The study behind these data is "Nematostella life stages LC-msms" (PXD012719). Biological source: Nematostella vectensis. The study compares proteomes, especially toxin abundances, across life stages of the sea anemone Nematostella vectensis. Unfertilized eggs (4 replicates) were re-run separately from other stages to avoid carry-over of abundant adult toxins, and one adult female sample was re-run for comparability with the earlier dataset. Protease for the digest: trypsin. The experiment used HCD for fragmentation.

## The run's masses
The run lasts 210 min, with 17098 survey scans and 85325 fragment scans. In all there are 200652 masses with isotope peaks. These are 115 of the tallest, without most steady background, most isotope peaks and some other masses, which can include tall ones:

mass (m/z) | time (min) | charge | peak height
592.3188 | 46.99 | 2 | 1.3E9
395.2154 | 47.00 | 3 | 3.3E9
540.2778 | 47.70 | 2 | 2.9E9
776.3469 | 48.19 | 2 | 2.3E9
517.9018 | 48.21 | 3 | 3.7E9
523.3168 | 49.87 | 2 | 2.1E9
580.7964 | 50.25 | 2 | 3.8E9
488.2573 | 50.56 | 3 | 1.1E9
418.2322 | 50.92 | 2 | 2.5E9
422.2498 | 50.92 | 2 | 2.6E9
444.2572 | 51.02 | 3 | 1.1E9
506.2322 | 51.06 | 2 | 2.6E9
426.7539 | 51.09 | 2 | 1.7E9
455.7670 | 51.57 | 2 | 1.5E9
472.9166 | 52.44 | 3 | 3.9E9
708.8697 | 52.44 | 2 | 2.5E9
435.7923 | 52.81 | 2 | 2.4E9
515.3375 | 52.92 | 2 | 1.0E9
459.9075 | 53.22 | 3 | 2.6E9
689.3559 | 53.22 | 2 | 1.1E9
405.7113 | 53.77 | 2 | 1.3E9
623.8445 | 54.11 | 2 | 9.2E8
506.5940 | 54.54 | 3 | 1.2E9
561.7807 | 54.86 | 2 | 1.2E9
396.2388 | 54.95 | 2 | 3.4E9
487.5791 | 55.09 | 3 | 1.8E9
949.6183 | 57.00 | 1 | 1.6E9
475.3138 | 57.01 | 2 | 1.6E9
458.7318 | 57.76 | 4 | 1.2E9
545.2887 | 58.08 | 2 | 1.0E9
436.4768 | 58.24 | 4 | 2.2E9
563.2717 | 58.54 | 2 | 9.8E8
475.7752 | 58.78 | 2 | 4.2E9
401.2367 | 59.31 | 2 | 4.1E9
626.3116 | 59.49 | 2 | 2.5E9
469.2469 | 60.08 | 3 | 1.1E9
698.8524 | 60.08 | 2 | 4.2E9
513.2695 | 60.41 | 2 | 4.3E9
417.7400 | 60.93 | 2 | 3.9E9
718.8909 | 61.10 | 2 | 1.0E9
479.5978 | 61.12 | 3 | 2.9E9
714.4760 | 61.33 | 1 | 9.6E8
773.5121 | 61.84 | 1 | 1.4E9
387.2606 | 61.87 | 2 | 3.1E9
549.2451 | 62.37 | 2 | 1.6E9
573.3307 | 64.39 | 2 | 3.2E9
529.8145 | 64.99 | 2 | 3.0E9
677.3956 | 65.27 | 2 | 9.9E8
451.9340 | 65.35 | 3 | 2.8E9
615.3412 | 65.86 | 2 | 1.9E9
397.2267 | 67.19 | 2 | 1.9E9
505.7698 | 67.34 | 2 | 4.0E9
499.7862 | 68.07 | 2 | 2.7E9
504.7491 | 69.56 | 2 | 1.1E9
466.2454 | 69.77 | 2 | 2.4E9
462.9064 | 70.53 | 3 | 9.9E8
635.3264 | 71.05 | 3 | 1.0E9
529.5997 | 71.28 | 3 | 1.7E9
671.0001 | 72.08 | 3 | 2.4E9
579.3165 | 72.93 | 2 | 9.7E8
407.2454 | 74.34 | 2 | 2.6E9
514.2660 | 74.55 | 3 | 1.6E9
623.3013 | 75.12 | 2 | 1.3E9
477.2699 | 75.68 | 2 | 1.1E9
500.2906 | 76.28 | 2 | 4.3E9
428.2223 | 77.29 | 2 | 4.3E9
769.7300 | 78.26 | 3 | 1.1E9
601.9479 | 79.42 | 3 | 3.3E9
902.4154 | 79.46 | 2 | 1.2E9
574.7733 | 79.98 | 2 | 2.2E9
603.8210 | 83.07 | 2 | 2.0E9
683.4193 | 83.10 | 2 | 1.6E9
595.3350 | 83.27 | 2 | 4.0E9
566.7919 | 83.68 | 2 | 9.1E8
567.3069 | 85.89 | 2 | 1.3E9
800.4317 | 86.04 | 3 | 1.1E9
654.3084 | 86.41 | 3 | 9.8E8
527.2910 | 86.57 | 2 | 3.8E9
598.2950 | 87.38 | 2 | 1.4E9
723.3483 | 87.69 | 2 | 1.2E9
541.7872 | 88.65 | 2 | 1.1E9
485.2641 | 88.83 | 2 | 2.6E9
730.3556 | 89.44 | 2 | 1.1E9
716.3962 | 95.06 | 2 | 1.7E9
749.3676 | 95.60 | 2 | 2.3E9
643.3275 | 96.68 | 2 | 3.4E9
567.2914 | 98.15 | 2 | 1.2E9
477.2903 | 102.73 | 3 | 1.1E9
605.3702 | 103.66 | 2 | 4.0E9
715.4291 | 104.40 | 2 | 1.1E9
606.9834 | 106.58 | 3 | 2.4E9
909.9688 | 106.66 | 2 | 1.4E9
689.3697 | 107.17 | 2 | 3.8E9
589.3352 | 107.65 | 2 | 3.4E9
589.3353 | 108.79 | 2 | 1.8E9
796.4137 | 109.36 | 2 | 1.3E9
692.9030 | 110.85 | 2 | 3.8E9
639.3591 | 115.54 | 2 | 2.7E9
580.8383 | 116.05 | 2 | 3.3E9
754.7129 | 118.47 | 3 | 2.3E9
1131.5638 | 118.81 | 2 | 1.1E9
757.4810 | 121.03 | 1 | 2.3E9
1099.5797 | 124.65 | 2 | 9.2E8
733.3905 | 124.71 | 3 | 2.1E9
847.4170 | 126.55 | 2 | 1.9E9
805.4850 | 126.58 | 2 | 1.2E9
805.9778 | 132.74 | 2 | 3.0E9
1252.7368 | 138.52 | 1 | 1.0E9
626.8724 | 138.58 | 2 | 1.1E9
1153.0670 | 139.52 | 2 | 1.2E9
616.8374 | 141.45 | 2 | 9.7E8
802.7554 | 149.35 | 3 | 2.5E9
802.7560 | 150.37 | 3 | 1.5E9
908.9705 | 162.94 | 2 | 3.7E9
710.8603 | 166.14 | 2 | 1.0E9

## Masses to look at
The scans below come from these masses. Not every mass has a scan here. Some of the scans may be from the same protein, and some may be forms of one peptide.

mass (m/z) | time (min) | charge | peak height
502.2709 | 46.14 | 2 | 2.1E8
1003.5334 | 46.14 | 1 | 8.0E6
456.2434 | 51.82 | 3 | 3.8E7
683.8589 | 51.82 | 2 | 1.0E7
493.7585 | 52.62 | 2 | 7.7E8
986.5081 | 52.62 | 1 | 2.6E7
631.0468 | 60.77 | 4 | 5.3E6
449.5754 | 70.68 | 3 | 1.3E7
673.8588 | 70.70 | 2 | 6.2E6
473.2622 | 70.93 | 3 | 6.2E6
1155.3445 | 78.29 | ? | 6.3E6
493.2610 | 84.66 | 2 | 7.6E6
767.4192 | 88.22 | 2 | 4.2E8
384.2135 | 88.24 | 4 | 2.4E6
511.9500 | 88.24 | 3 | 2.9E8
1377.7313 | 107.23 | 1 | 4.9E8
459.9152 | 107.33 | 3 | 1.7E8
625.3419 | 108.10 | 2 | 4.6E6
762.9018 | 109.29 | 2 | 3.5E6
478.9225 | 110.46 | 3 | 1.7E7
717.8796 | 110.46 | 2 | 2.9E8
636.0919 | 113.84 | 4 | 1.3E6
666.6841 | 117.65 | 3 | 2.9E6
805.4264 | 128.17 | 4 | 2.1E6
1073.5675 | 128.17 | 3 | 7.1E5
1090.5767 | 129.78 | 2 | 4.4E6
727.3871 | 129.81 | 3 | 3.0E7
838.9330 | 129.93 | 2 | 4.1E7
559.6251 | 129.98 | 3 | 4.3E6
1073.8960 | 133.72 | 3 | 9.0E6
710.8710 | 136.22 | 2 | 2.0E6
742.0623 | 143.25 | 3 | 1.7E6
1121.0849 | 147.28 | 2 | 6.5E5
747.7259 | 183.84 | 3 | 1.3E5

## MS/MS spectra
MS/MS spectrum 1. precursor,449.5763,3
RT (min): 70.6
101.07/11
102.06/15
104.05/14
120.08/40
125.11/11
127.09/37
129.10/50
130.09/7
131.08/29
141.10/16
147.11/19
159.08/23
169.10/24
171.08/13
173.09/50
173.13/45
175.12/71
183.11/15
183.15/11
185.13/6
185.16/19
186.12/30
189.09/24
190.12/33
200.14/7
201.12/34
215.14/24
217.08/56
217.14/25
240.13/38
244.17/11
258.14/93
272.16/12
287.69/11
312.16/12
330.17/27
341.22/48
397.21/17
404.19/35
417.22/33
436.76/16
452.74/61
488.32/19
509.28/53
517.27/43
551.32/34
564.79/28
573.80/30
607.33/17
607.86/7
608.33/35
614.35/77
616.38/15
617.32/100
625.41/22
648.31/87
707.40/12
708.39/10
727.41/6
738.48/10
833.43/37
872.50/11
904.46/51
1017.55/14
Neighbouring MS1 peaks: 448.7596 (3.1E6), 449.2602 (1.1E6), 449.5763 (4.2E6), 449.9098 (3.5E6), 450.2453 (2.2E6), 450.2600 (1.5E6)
Ions assigned:
y1 175.12
y3 404.19
y4 517.27
y5 648.31
y6 833.43
y6^2 417.22
y7 904.46
y7^2 452.74
y8 1017.55
y8^2 509.28
y9^2 573.80
y10^2 617.32
b2 201.12
b3 330.17
y9-H2O^2 564.79
b2-H2O 183.11
b3-H2O 312.16
a2 173.13
int IA 185.13
int SE-CO 189.09
int SE 217.08
imm(E) 102.06
imm(M) 104.05
ID: LSEIAK(cam)MLNDR (fairly confident, 90%)

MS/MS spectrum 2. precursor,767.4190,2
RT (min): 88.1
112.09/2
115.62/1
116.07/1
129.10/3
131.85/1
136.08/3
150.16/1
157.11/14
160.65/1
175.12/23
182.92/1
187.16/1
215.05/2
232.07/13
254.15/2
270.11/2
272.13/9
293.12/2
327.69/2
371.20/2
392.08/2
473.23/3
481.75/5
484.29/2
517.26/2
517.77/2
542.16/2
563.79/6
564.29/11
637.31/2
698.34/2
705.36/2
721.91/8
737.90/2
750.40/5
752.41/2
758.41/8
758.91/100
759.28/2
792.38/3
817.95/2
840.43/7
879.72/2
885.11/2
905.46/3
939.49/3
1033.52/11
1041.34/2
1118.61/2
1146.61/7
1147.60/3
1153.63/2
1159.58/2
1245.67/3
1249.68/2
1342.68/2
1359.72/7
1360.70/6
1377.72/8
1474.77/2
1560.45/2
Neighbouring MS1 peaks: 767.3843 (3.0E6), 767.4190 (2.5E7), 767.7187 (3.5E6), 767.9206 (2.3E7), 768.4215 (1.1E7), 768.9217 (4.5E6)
Ions assigned:
y1 175.12
y11 1249.68
y12 1377.72
b5 705.36
b6 792.38
b7 905.46
b8^2 481.75
b9 1033.52
b9^2 517.26
b10 1146.61
b11 1245.67
b12 1359.72
y1-H2O 157.11
y2-NH3 272.13
y3-NH3 371.20
y4-NH3 484.29
y12-NH3 1360.70
b8-NH3^2 473.23
b12-NH3 1342.68
a10 1118.61
p-H2O^2 758.41
p-NH3^2 758.91
imm(R-NH3) 112.09
ID: RQC(cam)FLSLGALVNR (confident, 99%)

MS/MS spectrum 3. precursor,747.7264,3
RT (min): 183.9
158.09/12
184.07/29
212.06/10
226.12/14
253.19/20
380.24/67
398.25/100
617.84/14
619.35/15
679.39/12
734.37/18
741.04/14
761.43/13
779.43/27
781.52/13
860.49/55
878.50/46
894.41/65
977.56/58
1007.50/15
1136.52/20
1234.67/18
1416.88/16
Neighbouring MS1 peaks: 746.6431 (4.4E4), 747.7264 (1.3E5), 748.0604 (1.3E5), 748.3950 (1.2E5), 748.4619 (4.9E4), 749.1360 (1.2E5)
Ions assigned:
y5 619.35
y6 734.37
y7 894.41
y8 1007.50
y9 1136.52
b7 779.43
b8 878.50
b9 977.56
b11 1234.67
b11^2 617.84
b2-H2O 226.12
b7-H2O 761.43
b8-H2O 860.49
ID: (carb)-VTLAHLTVVQELC(cam)DMDLLK (doubtful, 35%) or none of these (leaning, 65%)

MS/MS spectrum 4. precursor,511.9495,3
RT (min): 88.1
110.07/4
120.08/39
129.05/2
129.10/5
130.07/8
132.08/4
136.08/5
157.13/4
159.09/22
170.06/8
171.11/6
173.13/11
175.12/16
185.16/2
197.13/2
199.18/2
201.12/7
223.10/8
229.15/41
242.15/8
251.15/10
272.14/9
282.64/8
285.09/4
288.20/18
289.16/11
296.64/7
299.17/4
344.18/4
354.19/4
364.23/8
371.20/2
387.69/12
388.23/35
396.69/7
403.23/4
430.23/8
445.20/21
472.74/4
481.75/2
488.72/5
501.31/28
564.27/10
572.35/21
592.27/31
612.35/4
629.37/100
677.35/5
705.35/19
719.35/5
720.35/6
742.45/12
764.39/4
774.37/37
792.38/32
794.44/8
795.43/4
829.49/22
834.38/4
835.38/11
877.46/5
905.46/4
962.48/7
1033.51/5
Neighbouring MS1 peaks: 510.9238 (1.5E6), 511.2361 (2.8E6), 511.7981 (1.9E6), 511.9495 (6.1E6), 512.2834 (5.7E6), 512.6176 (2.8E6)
The same neutral mass as scan 2, in a different charge state and at about the same time. The peaks in common include scan 2's b5, b6, b7, b8^2 and y1.
Ions assigned:
y1 175.12
y2 289.16
y3 388.23
y4 501.31
y5 572.35
y6 629.37
y7 742.45
y8 829.49
b3 445.20
b3^2 223.10
b4 592.27
b4^2 296.64
b5 705.35
b6 792.38
b6^2 396.69
b7 905.46
b8 962.48
b8^2 481.75
y2-NH3 272.14
y3-NH3 371.20
y6-NH3 612.35
b6-H2O 774.37
b6-H2O^2 387.69
b8-H2O^2 472.74
a4 564.27
a5 677.35
a6 764.39
a7 877.46
int LG 171.11
int LS-CO 173.13
int LS 201.12
int LGA 242.15
imm(F) 120.08
ID: RQC(cam)FLSLGALVNR (confident, 99%)

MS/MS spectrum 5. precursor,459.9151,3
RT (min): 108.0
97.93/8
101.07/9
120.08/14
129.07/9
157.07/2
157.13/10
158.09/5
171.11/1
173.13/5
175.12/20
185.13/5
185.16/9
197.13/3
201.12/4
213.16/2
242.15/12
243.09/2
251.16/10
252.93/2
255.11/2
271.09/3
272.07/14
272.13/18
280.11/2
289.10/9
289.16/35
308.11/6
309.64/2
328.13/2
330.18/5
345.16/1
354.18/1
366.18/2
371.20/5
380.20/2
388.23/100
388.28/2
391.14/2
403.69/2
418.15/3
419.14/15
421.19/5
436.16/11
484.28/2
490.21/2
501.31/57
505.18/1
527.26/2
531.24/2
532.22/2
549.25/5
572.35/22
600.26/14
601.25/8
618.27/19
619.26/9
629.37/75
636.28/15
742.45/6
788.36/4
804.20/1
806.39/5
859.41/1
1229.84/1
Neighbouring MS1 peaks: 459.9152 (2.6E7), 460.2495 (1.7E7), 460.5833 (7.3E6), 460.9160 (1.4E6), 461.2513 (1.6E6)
Compared with scan 2, the neutral mass is about 156.10 Da lighter. Shared peaks include scan 2's y1. Shifted by that mass: scan 2's b5 to 549.25 (b4 here), b6 to 636.28 (b5 here).
Ions assigned:
y1 175.12
y2 289.16
y3 388.23
y4 501.31
y4^2 251.16
y5 572.35
y6 629.37
y7 742.45
b2 289.10
b3 436.16
b4 549.25
b5 636.28
b7 806.39
y1-NH3 158.09
y2-NH3 272.13
y3-NH3 371.20
y4-NH3 484.28
b2-H2O 271.09
b2-NH3 272.07
b3-H2O 418.15
b3-NH3 419.14
b4-H2O 531.24
b4-NH3 532.22
b5-H2O 618.27
b8-H2O 859.41
a1 101.07
int GA 129.07
int AL-CO 157.13
int LG 171.11
int LS-CO 173.13
int AL 185.13
int LV-CO 185.16
int LS 201.12
int LV 213.16
int LGA 242.15
int C(cam)F-CO 280.11
int C(cam)F 308.11
int C(cam)FL 421.19
imm(F) 120.08
ID: QC(cam)FLSLGALVNR (confident, 99%)

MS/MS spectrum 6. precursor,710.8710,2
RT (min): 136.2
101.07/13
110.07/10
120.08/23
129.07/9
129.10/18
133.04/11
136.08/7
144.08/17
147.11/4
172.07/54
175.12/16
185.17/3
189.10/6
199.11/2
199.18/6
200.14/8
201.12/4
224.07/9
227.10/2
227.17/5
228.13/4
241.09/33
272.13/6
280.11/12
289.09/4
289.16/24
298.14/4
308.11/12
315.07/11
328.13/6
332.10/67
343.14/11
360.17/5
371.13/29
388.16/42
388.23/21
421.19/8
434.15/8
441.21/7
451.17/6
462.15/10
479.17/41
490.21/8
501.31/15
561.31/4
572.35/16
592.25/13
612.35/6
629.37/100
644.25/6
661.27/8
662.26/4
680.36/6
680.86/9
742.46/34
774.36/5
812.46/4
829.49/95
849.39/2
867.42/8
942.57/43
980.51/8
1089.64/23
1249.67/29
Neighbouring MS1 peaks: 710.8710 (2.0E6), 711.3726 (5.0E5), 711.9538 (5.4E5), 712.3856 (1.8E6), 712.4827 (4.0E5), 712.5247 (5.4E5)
Relative to scan 5, the neutral mass is about 43.00 Da heavier. Shared peaks include scan 5's y1, y2, y3, y4, y5, y6 and y7. Shifted by that mass: scan 5's b2 to 332.10, b3 to 479.17, b4 to 592.25, b7 to 849.39.
Ions assigned:
y1 175.12
y2 289.16
y3 388.23
y4 501.31
y5 572.35
y6 629.37
y7 742.46
y8 829.49
y9 942.57
y10 1089.64
y11 1249.67
b1 172.07
b2 332.10
b3 479.17
b4 592.25
b7 849.39
y2-NH3 272.13
y6-NH3 612.35
y8-NH3 812.46
b2-NH3 315.07
b3-NH3 462.15
b5-H2O 661.27
b5-NH3 662.26
b6-H2O 774.36
a1 144.08
a3 451.17
int GA 129.07
int LS 201.12
int C(cam)F-CO 280.11
int C(cam)F 308.11
int C(cam)FL 421.19
imm(Q) 101.07
imm(F) 120.08
imm(C(cam)) 133.04
ID: (carb)-QC(cam)FLSLGALVNR (fairly confident, 90%)

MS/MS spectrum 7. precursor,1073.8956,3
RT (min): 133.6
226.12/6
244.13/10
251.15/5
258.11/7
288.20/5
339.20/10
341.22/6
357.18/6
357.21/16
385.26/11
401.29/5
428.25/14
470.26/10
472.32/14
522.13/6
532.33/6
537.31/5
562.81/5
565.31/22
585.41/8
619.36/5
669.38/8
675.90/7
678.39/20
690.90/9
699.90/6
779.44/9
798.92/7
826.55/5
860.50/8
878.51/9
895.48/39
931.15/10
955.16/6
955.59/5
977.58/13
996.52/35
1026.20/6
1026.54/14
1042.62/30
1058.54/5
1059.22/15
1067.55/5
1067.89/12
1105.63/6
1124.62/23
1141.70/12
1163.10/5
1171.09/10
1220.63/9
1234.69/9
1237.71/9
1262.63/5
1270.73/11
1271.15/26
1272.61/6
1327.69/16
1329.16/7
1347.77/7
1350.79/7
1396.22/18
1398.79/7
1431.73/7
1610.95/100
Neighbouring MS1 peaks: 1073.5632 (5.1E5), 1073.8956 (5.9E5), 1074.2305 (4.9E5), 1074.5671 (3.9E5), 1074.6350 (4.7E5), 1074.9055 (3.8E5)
Ions assigned: none
ID: unidentified

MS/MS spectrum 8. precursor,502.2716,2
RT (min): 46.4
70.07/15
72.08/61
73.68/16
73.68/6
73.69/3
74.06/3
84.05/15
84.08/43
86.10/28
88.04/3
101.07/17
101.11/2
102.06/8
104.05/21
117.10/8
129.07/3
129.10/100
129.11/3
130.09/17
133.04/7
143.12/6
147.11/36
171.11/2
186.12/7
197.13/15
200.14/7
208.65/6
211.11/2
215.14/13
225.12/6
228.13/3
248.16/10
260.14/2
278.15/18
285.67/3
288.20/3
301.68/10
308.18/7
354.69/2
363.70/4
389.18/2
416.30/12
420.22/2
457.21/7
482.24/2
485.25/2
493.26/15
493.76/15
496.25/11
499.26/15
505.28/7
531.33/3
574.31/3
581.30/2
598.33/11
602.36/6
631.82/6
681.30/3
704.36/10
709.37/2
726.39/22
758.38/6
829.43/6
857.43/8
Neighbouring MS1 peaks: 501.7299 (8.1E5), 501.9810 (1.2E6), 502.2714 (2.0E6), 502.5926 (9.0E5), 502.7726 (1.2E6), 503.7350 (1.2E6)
Ions assigned:
y1 147.11
y2 278.15
y4 505.28
b4 499.26
b5 598.33
b6 726.39
b6^2 363.70
b7 857.43
y1-H2O 129.10
y1-NH3 130.09
y2-H2O 260.14
y3-NH3 389.18
b5-NH3 581.30
b6-NH3 709.37
b6-H2O^2 354.69
a1 101.07
p-H2O^2 493.26
p-NH3^2 493.76
imm(V) 72.08
imm(Q-NH3) 84.05
imm(K-NH3) 84.08
imm(D) 88.04
imm(K) 101.11
imm(M) 104.05
imm(R) 129.11
ID: QRVDVQMK (fairly confident, 95%)

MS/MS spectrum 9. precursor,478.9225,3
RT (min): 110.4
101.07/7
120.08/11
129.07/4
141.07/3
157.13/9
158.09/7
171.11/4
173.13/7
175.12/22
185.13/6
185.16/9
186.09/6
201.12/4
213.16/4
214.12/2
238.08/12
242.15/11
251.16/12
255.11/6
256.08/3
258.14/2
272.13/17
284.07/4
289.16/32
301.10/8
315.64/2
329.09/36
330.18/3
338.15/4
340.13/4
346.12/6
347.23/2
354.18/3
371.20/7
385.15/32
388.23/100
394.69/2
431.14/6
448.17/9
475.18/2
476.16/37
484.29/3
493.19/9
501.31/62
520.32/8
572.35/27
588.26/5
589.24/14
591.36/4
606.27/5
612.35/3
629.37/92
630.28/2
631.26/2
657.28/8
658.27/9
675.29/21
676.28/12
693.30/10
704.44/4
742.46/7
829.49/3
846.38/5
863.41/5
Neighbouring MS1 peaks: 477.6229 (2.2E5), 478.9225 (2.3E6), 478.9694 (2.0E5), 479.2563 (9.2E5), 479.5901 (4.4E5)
Relative to scan 5, this peptide measures about 57.02 Da heavier. The peaks in common include that scan's y1, y2, y3, y4, y4^2, y5, y6 and y7. Shifted by that mass: that scan's b2 to 346.12, b3 to 493.19, b4 to 606.27, b5 to 693.30, b7 to 863.41.
Ions assigned:
y1 175.12
y2 289.16
y3 388.23
y4 501.31
y4^2 251.16
y5 572.35
y6 629.37
y7 742.46
y8 829.49
b1 186.09
b2 346.12
b3 493.19
b4 606.27
b5 693.30
b7 863.41
y2-NH3 272.13
y3-NH3 371.20
y4-NH3 484.29
b2-NH3 329.09
b3-H2O 475.18
b3-NH3 476.16
b4-H2O 588.26
b4-NH3 589.24
b5-H2O 675.29
b5-NH3 676.28
b7-NH3 846.38
a1 158.09
int GA 129.07
int AL-CO 157.13
int LG 171.11
int LS-CO 173.13
int AL 185.13
int LV-CO 185.16
int LS 201.12
int LV 213.16
int VN 214.12
int LGA 242.15
int SLG 258.14
imm(Q) 101.07
imm(F) 120.08
ID: (cam)-QC(cam)FLSLGALVNR (leaning, 75%) or none of these (doubtful, 25%)

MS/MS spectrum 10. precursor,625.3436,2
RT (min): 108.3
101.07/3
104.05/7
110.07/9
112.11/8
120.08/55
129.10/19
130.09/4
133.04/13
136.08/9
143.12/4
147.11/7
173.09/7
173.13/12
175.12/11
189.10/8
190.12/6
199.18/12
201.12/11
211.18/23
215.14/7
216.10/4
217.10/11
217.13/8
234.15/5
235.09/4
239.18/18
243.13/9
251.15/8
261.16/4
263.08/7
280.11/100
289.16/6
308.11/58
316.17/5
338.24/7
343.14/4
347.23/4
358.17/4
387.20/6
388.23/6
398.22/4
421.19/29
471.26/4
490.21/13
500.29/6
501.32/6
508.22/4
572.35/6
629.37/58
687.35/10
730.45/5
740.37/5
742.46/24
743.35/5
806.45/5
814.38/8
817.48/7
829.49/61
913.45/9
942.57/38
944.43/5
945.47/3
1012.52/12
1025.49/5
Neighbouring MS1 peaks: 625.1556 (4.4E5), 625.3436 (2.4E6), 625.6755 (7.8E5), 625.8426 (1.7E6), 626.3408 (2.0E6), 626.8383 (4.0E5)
Relative to scan 5, the neutral mass is about 128.05 Da lighter. Recurring here: that scan's y1, y2, y3, y4, y5, y6 and y7. Shifted by that mass: that scan's b3 to 308.11 (b2 here), b4 to 421.19 (b3 here), b5 to 508.22 (b4 here).
Ions assigned:
y1 175.12
y2 289.16
y3 388.23
y4 501.32
y5 572.35
y6 629.37
y7 742.46
y8 829.49
y9 942.57
b2 308.11
b3 421.19
b4 508.22
b4-H2O 490.21
a1 133.04
a2 280.11
int LS-CO 173.13
int LS 201.12
int FL 261.16
imm(F) 120.08
ID: C(cam)FLSLGALVNR (fairly confident, 90%)

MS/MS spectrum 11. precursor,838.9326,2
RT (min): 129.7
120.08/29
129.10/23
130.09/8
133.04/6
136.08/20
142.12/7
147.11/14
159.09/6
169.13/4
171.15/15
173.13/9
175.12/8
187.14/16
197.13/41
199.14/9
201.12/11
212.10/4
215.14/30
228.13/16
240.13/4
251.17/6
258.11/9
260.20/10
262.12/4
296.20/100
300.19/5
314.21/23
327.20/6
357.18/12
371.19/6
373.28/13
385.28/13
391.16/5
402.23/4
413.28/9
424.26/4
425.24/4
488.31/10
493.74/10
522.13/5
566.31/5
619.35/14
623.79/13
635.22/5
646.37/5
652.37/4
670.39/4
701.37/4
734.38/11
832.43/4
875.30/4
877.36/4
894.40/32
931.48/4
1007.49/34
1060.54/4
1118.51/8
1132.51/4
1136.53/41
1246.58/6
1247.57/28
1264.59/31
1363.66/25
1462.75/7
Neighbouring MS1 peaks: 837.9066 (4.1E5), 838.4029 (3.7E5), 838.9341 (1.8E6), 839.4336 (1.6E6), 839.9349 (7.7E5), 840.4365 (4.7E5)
Ions assigned:
y1 147.11
y2 260.20
y3 373.28
y4 488.31
y5 619.35
y6 734.38
y7 894.40
y8 1007.49
y9 1136.53
y10 1264.59
y11 1363.66
b2 215.14
b3 314.21
b4 413.28
y1-H2O 129.10
y1-NH3 130.09
y10-H2O 1246.58
y10-NH3 1247.57
y10-H2O^2 623.79
b2-H2O 197.13
b3-H2O 296.20
b6-H2O 652.37
a2 187.14
a4 385.28
int VV-CO 171.15
int TV-CO 173.13
int VV 199.14
int TV 201.12
int VQ 228.13
int QE 258.11
int TVV 300.19
int VVQ 327.20
int VQE 357.18
int QEL 371.19
int C(cam)DMD 522.13
imm(C(cam)) 133.04
ID: LTVVQELC(cam)DMDLLK (confident, 99%)

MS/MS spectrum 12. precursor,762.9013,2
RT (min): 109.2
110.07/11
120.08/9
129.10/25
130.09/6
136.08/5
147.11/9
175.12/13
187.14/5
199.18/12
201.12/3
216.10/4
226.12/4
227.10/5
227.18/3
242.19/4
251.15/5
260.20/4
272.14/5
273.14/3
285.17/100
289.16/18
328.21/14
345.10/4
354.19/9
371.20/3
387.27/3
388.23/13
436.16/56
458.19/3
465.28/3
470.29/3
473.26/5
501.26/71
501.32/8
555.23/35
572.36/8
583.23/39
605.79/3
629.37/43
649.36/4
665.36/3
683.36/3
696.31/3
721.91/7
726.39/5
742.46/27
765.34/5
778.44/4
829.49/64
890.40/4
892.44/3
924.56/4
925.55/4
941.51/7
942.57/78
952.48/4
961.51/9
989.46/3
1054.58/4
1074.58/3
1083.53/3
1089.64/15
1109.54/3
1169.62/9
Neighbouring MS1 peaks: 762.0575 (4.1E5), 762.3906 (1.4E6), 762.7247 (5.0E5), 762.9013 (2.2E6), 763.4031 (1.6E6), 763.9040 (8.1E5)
Relative to scan 4, the neutral mass is about 9.04 Da lighter. Recurring here: that scan's y1, y2, y3, y4, y5, y6, y7 and y8. Shifted by that mass: scan 4's b3 to 436.16, b4 to 583.23, b5 to 696.31.
Ions assigned:
y1 175.12
y2 289.16
y3 388.23
y4 501.32
y5 572.36
y6 629.37
y7 742.46
y8 829.49
y9 942.57
y10 1089.64
b2 285.17
b3 436.16
b4 583.23
b5 696.31
y2-NH3 272.14
y3-NH3 371.20
y9-H2O 924.56
y9-NH3 925.55
a4 555.23
int LS 201.12
imm(F) 120.08
ID: RQC(triox)FLSLGALVNR (fairly confident, 90%)

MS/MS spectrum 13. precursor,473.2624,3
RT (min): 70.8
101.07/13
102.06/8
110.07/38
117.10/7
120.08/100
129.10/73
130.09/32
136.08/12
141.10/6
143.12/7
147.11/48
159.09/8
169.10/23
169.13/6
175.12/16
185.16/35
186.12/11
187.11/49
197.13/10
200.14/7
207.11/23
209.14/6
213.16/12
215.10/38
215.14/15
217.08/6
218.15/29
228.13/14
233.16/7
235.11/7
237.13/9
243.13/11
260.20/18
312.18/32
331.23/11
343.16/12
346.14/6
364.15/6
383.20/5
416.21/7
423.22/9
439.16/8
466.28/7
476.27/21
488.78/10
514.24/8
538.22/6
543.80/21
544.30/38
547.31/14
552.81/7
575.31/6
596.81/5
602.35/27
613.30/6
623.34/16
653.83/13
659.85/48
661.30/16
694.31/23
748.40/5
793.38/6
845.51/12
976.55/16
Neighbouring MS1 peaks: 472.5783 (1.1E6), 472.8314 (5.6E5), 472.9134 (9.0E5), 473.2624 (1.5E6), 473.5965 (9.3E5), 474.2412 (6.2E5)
Ions assigned:
y1 147.11
y2 218.15
y3 331.23
y5 547.31
y7 845.51
y8 976.55
y8^2 488.78
y9^2 552.81
y10^2 602.35
y11^2 659.85
b2 215.10
y1-H2O 129.10
y1-NH3 130.09
y2-H2O 200.14
y9-H2O^2 543.80
y9-NH3^2 544.30
a2 187.11
int DVQ 343.16
imm(Q) 101.07
imm(E) 102.06
ID: VDVQMK(cam)LSEIAK (leaning, 70%) or none of these (doubtful, 30%)

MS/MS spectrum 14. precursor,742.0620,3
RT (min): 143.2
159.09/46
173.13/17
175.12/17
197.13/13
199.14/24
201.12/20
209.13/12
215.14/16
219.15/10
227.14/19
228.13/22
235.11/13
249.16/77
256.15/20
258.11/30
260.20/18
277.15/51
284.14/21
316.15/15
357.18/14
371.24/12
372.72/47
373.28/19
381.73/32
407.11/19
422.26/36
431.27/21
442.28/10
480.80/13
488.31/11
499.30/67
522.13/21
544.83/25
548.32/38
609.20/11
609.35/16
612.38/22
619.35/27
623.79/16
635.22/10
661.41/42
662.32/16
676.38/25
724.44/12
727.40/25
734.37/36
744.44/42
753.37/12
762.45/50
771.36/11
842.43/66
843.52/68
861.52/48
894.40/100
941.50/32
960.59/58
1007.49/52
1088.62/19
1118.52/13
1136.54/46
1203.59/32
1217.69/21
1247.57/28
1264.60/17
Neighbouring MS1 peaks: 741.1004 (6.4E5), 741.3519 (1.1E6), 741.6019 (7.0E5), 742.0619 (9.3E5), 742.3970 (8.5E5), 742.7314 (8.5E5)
Relative to scan 11, this peptide measures about 547.31 Da heavier. The peaks in common include scan 11's y2, y3, y4, y5, y7, y8, y9 and y10. Moved by the same mass: scan 11's b2 to 762.45 (b7 here), b3 to 861.52 (b8 here), b4 to 960.59 (b9 here).
Ions assigned:
y2 260.20
y3 373.28
y4 488.31
y5 619.35
y7 894.40
y8 1007.49
y9 1136.54
y10 1264.60
b2 227.14
b5 548.32
b6 661.41
b7 762.45
b7^2 381.73
b8 861.52
b8^2 431.27
b9 960.59
b9^2 480.80
b10^2 544.83
b11 1217.69
b11^2 609.35
y9-H2O 1118.52
y10-NH3 1247.57
y10-H2O^2 623.79
b2-H2O 209.13
b7-H2O 744.44
b7-H2O^2 372.72
b8-H2O^2 422.26
a2 199.14
int TV-CO 173.13
int TL-H2O 197.13
int TV 201.12
int TL 215.14
int VQ 228.13
int QE 258.11
int VQE 357.18
int C(cam)DM 407.11
int C(cam)DMD 522.13
ID: (+26)-VTLAHLTVVQELC(cam)DMDLLK (leaning, 65%) or none of these (doubtful, 35%)

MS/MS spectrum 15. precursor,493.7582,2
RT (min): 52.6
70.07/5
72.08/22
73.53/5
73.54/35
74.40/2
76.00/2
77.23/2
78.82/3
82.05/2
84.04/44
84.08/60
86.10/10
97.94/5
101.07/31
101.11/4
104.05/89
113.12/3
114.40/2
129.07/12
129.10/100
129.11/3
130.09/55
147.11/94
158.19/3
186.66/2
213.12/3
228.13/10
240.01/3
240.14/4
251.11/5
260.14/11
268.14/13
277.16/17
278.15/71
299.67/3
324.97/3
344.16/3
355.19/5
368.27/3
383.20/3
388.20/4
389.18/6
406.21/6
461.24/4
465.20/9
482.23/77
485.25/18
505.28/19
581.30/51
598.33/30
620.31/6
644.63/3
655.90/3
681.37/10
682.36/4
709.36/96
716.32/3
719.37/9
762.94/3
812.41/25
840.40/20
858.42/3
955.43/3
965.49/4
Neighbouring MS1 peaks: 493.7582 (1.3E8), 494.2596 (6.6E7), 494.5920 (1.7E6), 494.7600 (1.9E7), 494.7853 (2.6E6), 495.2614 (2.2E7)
Relative to scan 8, this peptide measures about 17.03 Da lighter. Shared peaks include that scan's y1, y2 and y4. Shifted by that mass, divided by the ion's charge: scan 8's b4 to 482.23, b5 to 581.30, b6 to 709.36, b6^2 to 355.19, b7 to 840.40.
Ions assigned:
y1 147.11
y2 278.15
y3 406.21
y4 505.28
y5 620.31
y6 719.37
b2 268.14
b4 482.23
b5 581.30
b6 709.36
b6^2 355.19
b7 840.40
y1-H2O 129.10
y1-NH3 130.09
y2-H2O 260.14
y3-H2O 388.20
y3-NH3 389.18
b2-NH3 251.11
b4-NH3 465.20
a1 84.04
a2 240.14
a6 681.37
a7 812.41
p-NH3^2 485.25
int VQ 228.13
imm(V) 72.08
imm(K-NH3) 84.08
imm(Q) 101.07
imm(K) 101.11
imm(M) 104.05
imm(R) 129.11
ID: (pyro)-QRVDVQMK (confident, 99%)

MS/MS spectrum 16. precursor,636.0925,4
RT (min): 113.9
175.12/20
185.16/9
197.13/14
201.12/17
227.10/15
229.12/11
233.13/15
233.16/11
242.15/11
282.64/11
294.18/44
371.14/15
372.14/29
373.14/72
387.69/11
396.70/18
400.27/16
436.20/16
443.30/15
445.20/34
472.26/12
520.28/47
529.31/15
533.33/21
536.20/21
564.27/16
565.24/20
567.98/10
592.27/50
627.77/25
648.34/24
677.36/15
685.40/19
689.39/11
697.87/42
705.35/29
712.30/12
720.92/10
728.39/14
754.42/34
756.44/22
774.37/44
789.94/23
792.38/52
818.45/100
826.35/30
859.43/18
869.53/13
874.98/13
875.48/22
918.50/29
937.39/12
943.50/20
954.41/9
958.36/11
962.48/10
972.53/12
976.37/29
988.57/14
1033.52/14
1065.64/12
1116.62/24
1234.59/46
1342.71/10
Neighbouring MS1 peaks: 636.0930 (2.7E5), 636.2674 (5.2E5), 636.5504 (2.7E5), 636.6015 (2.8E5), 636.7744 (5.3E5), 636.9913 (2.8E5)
Ions assigned:
y2 294.18
y4 520.28
y5 648.34
y11^2 697.87
y12^2 754.42
y13^2 789.94
y14^2 818.45
y15^2 874.98
y16^2 918.50
b3 445.20
b4 592.27
b5 705.35
b6 792.38
b6^2 396.70
b8 962.48
b9 1033.52
b6-H2O 774.37
b6-H2O^2 387.69
a4 564.27
a5 677.36
int LS 201.12
int PE 227.10
int LGA 242.15
y15^2 13C 875.48
ID: RQC(cam)FLSLGALVNRITYQPEFK as its M+1 isotope (confident, 99%)

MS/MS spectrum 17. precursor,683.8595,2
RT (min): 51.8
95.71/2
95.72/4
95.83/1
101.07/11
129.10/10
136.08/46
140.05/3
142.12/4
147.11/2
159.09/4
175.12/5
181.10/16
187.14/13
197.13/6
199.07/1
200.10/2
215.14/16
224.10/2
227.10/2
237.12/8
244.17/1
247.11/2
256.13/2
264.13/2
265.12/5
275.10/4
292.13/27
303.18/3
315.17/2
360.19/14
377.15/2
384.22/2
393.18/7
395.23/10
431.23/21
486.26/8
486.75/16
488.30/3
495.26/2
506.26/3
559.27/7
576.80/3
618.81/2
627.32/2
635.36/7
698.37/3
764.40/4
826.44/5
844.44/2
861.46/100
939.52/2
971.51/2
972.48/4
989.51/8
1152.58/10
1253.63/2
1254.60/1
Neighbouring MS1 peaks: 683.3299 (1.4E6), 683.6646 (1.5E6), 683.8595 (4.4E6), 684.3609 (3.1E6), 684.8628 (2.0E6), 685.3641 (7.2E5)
Ions assigned:
y1 175.12
y2 303.18
y3 488.30
y4 635.36
y5 764.40
y6 861.46
y6^2 431.23
y7 989.51
y7^2 495.26
y8 1152.58
y8^2 576.80
y9 1253.63
y9^2 627.32
b2 215.14
b4 506.26
y6-NH3 844.44
y7-H2O 971.51
y7-NH3 972.48
y7-H2O^2 486.26
y7-NH3^2 486.75
y9-NH3^2 618.81
b2-H2O 197.13
b3-H2O 360.19
a2 187.14
int PE 227.10
int TY-CO 237.12
int TY-H2O 247.11
int YQ-CO 264.13
int TY 265.12
int YQ 292.13
int TYQ 393.18
imm(Q) 101.07
imm(Y) 136.08
ID: ITYQPEFK(cam)QR (fairly confident, 90%)

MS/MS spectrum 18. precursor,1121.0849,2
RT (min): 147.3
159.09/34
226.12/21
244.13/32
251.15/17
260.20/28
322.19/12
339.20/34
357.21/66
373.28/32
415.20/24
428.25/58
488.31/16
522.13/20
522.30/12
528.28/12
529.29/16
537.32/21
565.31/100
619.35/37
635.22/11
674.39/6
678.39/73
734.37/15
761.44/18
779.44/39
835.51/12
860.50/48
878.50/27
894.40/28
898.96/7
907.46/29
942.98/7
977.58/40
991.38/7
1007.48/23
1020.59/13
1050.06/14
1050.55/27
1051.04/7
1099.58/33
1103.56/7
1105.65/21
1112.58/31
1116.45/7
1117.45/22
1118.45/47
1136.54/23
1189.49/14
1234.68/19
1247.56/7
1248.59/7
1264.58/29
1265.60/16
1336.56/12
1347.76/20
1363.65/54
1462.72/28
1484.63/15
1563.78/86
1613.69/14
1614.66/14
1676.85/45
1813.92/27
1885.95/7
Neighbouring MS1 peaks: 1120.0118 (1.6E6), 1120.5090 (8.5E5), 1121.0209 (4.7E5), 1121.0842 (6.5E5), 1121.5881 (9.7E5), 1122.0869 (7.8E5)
Compared with scan 11, the neutral mass is about 564.30 Da heavier. Recurring here: that scan's y4, y5, y6, y7, y8, y9, y10 and y11. Shifted by that mass: scan 11's b2 to 779.44 (b7 here), b3 to 878.50 (b8 here), b4 to 977.58 (b9 here).
Ions assigned:
y2 260.20
y3 373.28
y4 488.31
y5 619.35
y6 734.37
y7 894.40
y8 1007.48
y9 1136.54
y10 1264.58
y11 1363.65
y12 1462.72
y13 1563.78
y14 1676.85
y15 1813.92
y15^2 907.46
y16^2 942.98
y18^2 1050.06
b2 244.13
b3 357.21
b4 428.25
b5 565.31
b6 678.39
b7 779.44
b8 878.50
b9 977.58
b10 1105.65
b11 1234.68
b12 1347.76
b12^2 674.39
y10-NH3 1247.56
y15-NH3^2 898.96
b2-H2O 226.12
b3-H2O 339.20
b7-H2O 761.44
b8-H2O 860.50
p-NH3^2 1112.58
int HL 251.15
int LAH 322.19
int C(cam)DMD 522.13
y18^2 13C 1050.55
ID: (carb)-VTLAHLTVVQELC(cam)DMDLLK (fairly confident, 90%)

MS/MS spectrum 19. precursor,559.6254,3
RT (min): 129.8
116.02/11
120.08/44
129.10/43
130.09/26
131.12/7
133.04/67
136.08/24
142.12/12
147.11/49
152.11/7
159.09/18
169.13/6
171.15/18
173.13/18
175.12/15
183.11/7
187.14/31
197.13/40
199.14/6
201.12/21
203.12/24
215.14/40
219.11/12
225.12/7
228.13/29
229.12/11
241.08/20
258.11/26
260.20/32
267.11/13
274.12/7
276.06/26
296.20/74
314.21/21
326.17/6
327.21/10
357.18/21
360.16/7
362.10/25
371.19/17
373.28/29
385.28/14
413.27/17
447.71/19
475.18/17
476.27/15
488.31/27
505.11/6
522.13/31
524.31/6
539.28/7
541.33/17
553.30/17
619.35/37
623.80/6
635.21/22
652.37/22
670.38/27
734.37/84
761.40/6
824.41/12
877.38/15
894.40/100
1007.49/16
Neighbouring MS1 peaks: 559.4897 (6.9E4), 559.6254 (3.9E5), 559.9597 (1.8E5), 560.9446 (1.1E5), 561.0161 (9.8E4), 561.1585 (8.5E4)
The same neutral mass as scan 11, in a different charge state and at about the same time. Shared peaks include that scan's y1, y2, y3, y4, y5, y6, y7 and y8.
Ions assigned:
y1 147.11
y2 260.20
y3 373.28
y3^2 187.14
y4 488.31
y5 619.35
y6 734.37
y7 894.40
y7^2 447.71
y8 1007.49
b2 215.14
b3 314.21
b4 413.27
b5 541.33
b6 670.38
y1-H2O 129.10
y1-NH3 130.09
y7-NH3 877.38
y10-H2O^2 623.80
b2-H2O 197.13
b3-H2O 296.20
b6-H2O 652.37
a4 385.28
int VV-CO 171.15
int TV-CO 173.13
int TV-H2O 183.11
int VV 199.14
int TV 201.12
int VQ 228.13
int DL 229.12
int QE 258.11
int LC(cam) 274.12
int C(cam)D 276.06
int VQE 357.18
int MDL 360.16
int DMD 362.10
int QEL 371.19
int DMDL 475.18
int C(cam)DMD 522.13
imm(C(cam)) 133.04
ID: LTVVQELC(cam)DMDLLK (confident, 99%)

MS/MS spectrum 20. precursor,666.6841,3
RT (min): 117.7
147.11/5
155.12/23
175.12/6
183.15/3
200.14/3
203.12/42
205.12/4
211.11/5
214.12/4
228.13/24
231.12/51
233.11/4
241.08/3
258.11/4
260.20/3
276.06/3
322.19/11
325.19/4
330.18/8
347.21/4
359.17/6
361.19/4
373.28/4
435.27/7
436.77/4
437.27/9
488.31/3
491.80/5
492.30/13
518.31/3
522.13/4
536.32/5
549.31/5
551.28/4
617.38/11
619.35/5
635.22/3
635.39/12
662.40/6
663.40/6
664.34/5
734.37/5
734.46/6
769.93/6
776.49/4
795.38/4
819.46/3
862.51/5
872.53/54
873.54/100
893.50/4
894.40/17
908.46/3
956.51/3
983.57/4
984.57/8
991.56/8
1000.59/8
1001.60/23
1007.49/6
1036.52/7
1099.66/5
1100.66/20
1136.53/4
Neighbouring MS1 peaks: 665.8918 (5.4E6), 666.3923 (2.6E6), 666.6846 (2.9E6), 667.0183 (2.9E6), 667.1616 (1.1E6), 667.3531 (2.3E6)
Compared with scan 19, this peptide measures about 321.18 Da heavier. Recurring here: that scan's y1, y2, y3, y4, y5, y6, y7 and y8. Shifted by that mass: that scan's b2 to 536.32 (b5 here), b3 to 635.39 (b6 here), b4 to 734.46 (b7 here), b5 to 862.51 (b8 here), b6 to 991.56 (b9 here).
Ions assigned:
y1 147.11
y2 260.20
y3 373.28
y4 488.31
y5 619.35
y6 734.37
y7 894.40
y8 1007.49
y9 1136.53
b3 322.19
b4 435.27
b5 536.32
b6 635.39
b7 734.46
b8 862.51
b9 991.56
y6-NH3^2 359.17
b5-H2O 518.31
b6-H2O 617.38
ID: LAHLTVVQELC(cam)DMDLLK (confident, 99%)

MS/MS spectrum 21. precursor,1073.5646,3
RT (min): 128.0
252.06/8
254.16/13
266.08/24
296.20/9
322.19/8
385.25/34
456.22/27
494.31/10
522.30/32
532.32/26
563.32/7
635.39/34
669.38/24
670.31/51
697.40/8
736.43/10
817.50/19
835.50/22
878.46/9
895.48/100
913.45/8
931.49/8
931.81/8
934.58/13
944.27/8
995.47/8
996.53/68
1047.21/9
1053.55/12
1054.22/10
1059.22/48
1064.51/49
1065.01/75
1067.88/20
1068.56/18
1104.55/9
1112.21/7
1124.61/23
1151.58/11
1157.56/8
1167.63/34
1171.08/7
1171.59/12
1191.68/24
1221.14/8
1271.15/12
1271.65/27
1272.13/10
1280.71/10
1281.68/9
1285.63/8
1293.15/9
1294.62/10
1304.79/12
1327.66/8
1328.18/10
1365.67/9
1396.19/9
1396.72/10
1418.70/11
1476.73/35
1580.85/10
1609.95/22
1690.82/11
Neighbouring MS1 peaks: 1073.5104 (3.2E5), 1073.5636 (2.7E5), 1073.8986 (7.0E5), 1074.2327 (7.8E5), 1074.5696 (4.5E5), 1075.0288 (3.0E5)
Ions assigned:
y3 385.25
y4 532.32
y5 669.38
y7 895.48
y8 996.53
y9 1167.63
y10 1280.71
y11^2 697.40
b5 522.30
b6 635.39
b7 736.43
b8 835.50
b9 934.58
b11 1191.68
b16^2 913.45
y7-NH3 878.46
b3-H2O 296.20
b8-H2O 817.50
a5 494.31
p-NH3^3 1067.88
int LAH 322.19
ID: VTLAHLTVVQELC(cam)DMDLLK(carb)TPEHFPIR (fairly confident, 90%)

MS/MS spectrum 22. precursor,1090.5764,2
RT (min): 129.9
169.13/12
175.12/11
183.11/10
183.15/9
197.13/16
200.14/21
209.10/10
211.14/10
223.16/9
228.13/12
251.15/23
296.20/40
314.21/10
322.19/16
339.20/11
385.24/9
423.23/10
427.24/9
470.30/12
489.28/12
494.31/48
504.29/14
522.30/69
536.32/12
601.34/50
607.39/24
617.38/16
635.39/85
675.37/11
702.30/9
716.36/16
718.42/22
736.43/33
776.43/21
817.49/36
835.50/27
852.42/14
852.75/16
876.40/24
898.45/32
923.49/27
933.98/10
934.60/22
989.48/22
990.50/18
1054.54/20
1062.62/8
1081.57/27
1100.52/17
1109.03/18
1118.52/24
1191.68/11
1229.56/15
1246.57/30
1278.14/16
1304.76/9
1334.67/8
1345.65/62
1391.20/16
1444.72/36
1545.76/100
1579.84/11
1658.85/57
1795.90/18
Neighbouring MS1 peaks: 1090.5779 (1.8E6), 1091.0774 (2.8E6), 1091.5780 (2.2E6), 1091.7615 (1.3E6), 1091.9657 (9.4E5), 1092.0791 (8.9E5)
Against scan 21, this peptide measures about 1038.53 Da lighter. The peaks in common include scan 21's b5, b6, b7, b8 and b11.
Ions assigned:
y4 470.30
y5 601.34
y6 716.36
y7 876.40
y8 989.48
y9 1118.52
y10 1246.57
y11 1345.65
y12 1444.72
y13 1545.76
y14 1658.85
y15 1795.90
y15^2 898.45
y16^2 933.98
b3 314.21
b4 385.24
b5 522.30
b6 635.39
b7 736.43
b8 835.50
b11 1191.68
b12 1304.76
y9-H2O 1100.52
y10-NH3 1229.56
b2-H2O 183.11
b3-H2O 296.20
b5-H2O 504.29
b6-H2O 617.38
b7-H2O 718.42
b8-H2O 817.49
a5 494.31
a6 607.39
p-H2O^2 1081.57
int VQ-CO 200.14
int AH 209.10
int HL-CO 223.16
int VQ 228.13
int HL 251.15
int LAH 322.19
int TLAH 423.23
ID: VTLAHLTVVQELC(cam)DMD(-h2o)LLK (fairly confident, 85%) or none of these (doubtful, 15%)

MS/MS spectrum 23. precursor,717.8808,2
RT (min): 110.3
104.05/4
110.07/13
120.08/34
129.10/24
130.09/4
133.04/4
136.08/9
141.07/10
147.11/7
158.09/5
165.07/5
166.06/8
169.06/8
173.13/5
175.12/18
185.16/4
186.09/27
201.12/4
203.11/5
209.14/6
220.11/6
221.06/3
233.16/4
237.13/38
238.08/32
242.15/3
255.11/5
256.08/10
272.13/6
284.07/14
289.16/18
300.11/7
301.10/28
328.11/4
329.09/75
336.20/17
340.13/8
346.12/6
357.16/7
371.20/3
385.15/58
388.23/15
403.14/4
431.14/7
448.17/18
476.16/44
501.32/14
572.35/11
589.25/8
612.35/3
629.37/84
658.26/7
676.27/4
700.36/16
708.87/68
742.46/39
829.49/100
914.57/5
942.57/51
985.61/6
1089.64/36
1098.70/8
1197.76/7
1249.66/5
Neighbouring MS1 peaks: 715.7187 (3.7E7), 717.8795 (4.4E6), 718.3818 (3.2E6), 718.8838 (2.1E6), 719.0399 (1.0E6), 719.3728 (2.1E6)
Ions assigned:
y1 175.12
y2 289.16
y3 388.23
y4 501.32
y5 572.35
y6 629.37
y7 742.46
y8 829.49
y9 942.57
y10 1089.64
y11 1249.66
b1 186.09
b2 346.12
y2-NH3 272.13
y3-NH3 371.20
y6-NH3 612.35
b2-H2O 328.11
b2-NH3 329.09
b3-NH3 476.16
b4-NH3 589.25
b5-NH3 676.27
a1 158.09
p-H2O^2 708.87
int LS-CO 173.13
int LS 201.12
int LGA 242.15
imm(F) 120.08
imm(C(cam)) 133.04
ID: (cam)-QC(cam)FLSLGALVNR (tentative, 45%) or none of these (tentative, 55%)

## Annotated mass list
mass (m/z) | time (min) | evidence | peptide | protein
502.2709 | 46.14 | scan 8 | QRVDVQMK | Vitellogenin (A7S177)
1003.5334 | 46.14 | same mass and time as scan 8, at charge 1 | QRVDVQMK | Vitellogenin (A7S177)
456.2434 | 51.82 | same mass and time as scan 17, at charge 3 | ITYQPEFK(cam)QR | Vitellogenin (A7S177)
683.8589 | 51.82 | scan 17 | ITYQPEFK(cam)QR | Vitellogenin (A7S177)
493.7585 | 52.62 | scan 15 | (pyro)-QRVDVQMK | Vitellogenin (A7S177)
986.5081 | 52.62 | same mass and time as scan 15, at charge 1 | (pyro)-QRVDVQMK | Vitellogenin (A7S177)
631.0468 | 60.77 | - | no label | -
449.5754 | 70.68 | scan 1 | LSEIAK(cam)MLNDR | Vitellogenin (A7S177)
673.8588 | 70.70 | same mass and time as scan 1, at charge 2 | LSEIAK(cam)MLNDR | Vitellogenin (A7S177)
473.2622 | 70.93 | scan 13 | VDVQMK(cam)LSEIAK (uncertain) | Vitellogenin (A7S177), if the peptide is right
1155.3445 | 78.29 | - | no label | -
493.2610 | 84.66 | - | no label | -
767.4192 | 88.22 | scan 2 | RQC(cam)FLSLGALVNR | Vitellogenin (A7S177)
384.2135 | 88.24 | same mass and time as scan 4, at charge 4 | RQC(cam)FLSLGALVNR | Vitellogenin (A7S177)
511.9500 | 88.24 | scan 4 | RQC(cam)FLSLGALVNR | Vitellogenin (A7S177)
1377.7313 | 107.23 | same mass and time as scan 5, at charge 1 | QC(cam)FLSLGALVNR | Vitellogenin (A7S177)
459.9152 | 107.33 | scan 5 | QC(cam)FLSLGALVNR | Vitellogenin (A7S177)
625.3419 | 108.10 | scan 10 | C(cam)FLSLGALVNR | Vitellogenin (A7S177)
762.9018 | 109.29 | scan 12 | RQC(triox)FLSLGALVNR | Vitellogenin (A7S177)
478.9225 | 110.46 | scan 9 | (cam)-QC(cam)FLSLGALVNR (uncertain) | Vitellogenin (A7S177), if the peptide is right
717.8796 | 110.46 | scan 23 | (cam)-QC(cam)FLSLGALVNR (only a guess) | Vitellogenin (A7S177), if the peptide is right
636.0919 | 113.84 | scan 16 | RQC(cam)FLSLGALVNRITYQPEFK as its M+1 isotope | Vitellogenin (A7S177)
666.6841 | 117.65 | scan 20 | LAHLTVVQELC(cam)DMDLLK | Vitellogenin (A7S177)
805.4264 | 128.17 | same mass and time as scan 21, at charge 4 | VTLAHLTVVQELC(cam)DMDLLK(carb)TPEHFPIR | Vitellogenin (A7S177)
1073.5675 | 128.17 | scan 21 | VTLAHLTVVQELC(cam)DMDLLK(carb)TPEHFPIR | Vitellogenin (A7S177)
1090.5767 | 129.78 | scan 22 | VTLAHLTVVQELC(cam)DMD(-h2o)LLK | Vitellogenin (A7S177)
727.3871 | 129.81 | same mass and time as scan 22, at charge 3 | VTLAHLTVVQELC(cam)DMD(-h2o)LLK | Vitellogenin (A7S177)
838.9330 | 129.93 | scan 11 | LTVVQELC(cam)DMDLLK | Vitellogenin (A7S177)
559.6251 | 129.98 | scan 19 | LTVVQELC(cam)DMDLLK | Vitellogenin (A7S177)
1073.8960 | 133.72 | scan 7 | no label | -
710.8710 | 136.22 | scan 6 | (carb)-QC(cam)FLSLGALVNR | Vitellogenin (A7S177)
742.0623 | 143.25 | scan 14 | (+26)-VTLAHLTVVQELC(cam)DMDLLK (uncertain) | Vitellogenin (A7S177), if the peptide is right
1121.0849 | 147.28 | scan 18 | (carb)-VTLAHLTVVQELC(cam)DMDLLK | Vitellogenin (A7S177)
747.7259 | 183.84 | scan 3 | (carb)-VTLAHLTVVQELC(cam)DMDLLK (only a guess) | Vitellogenin (A7S177), if the peptide is right

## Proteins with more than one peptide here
- Scans 1, 2, 4, 5, 6, 8, 10, 11, 12, 15, 16, 17, 18, 19, 20, 21 and 22: 11 peptides of Vitellogenin (NEMVEDRAFT_v1g205229, A7S177). These scans cover residues 487-553 of its 1488 residues. Scans 3, 9, 13, 14 and 23 may belong here too.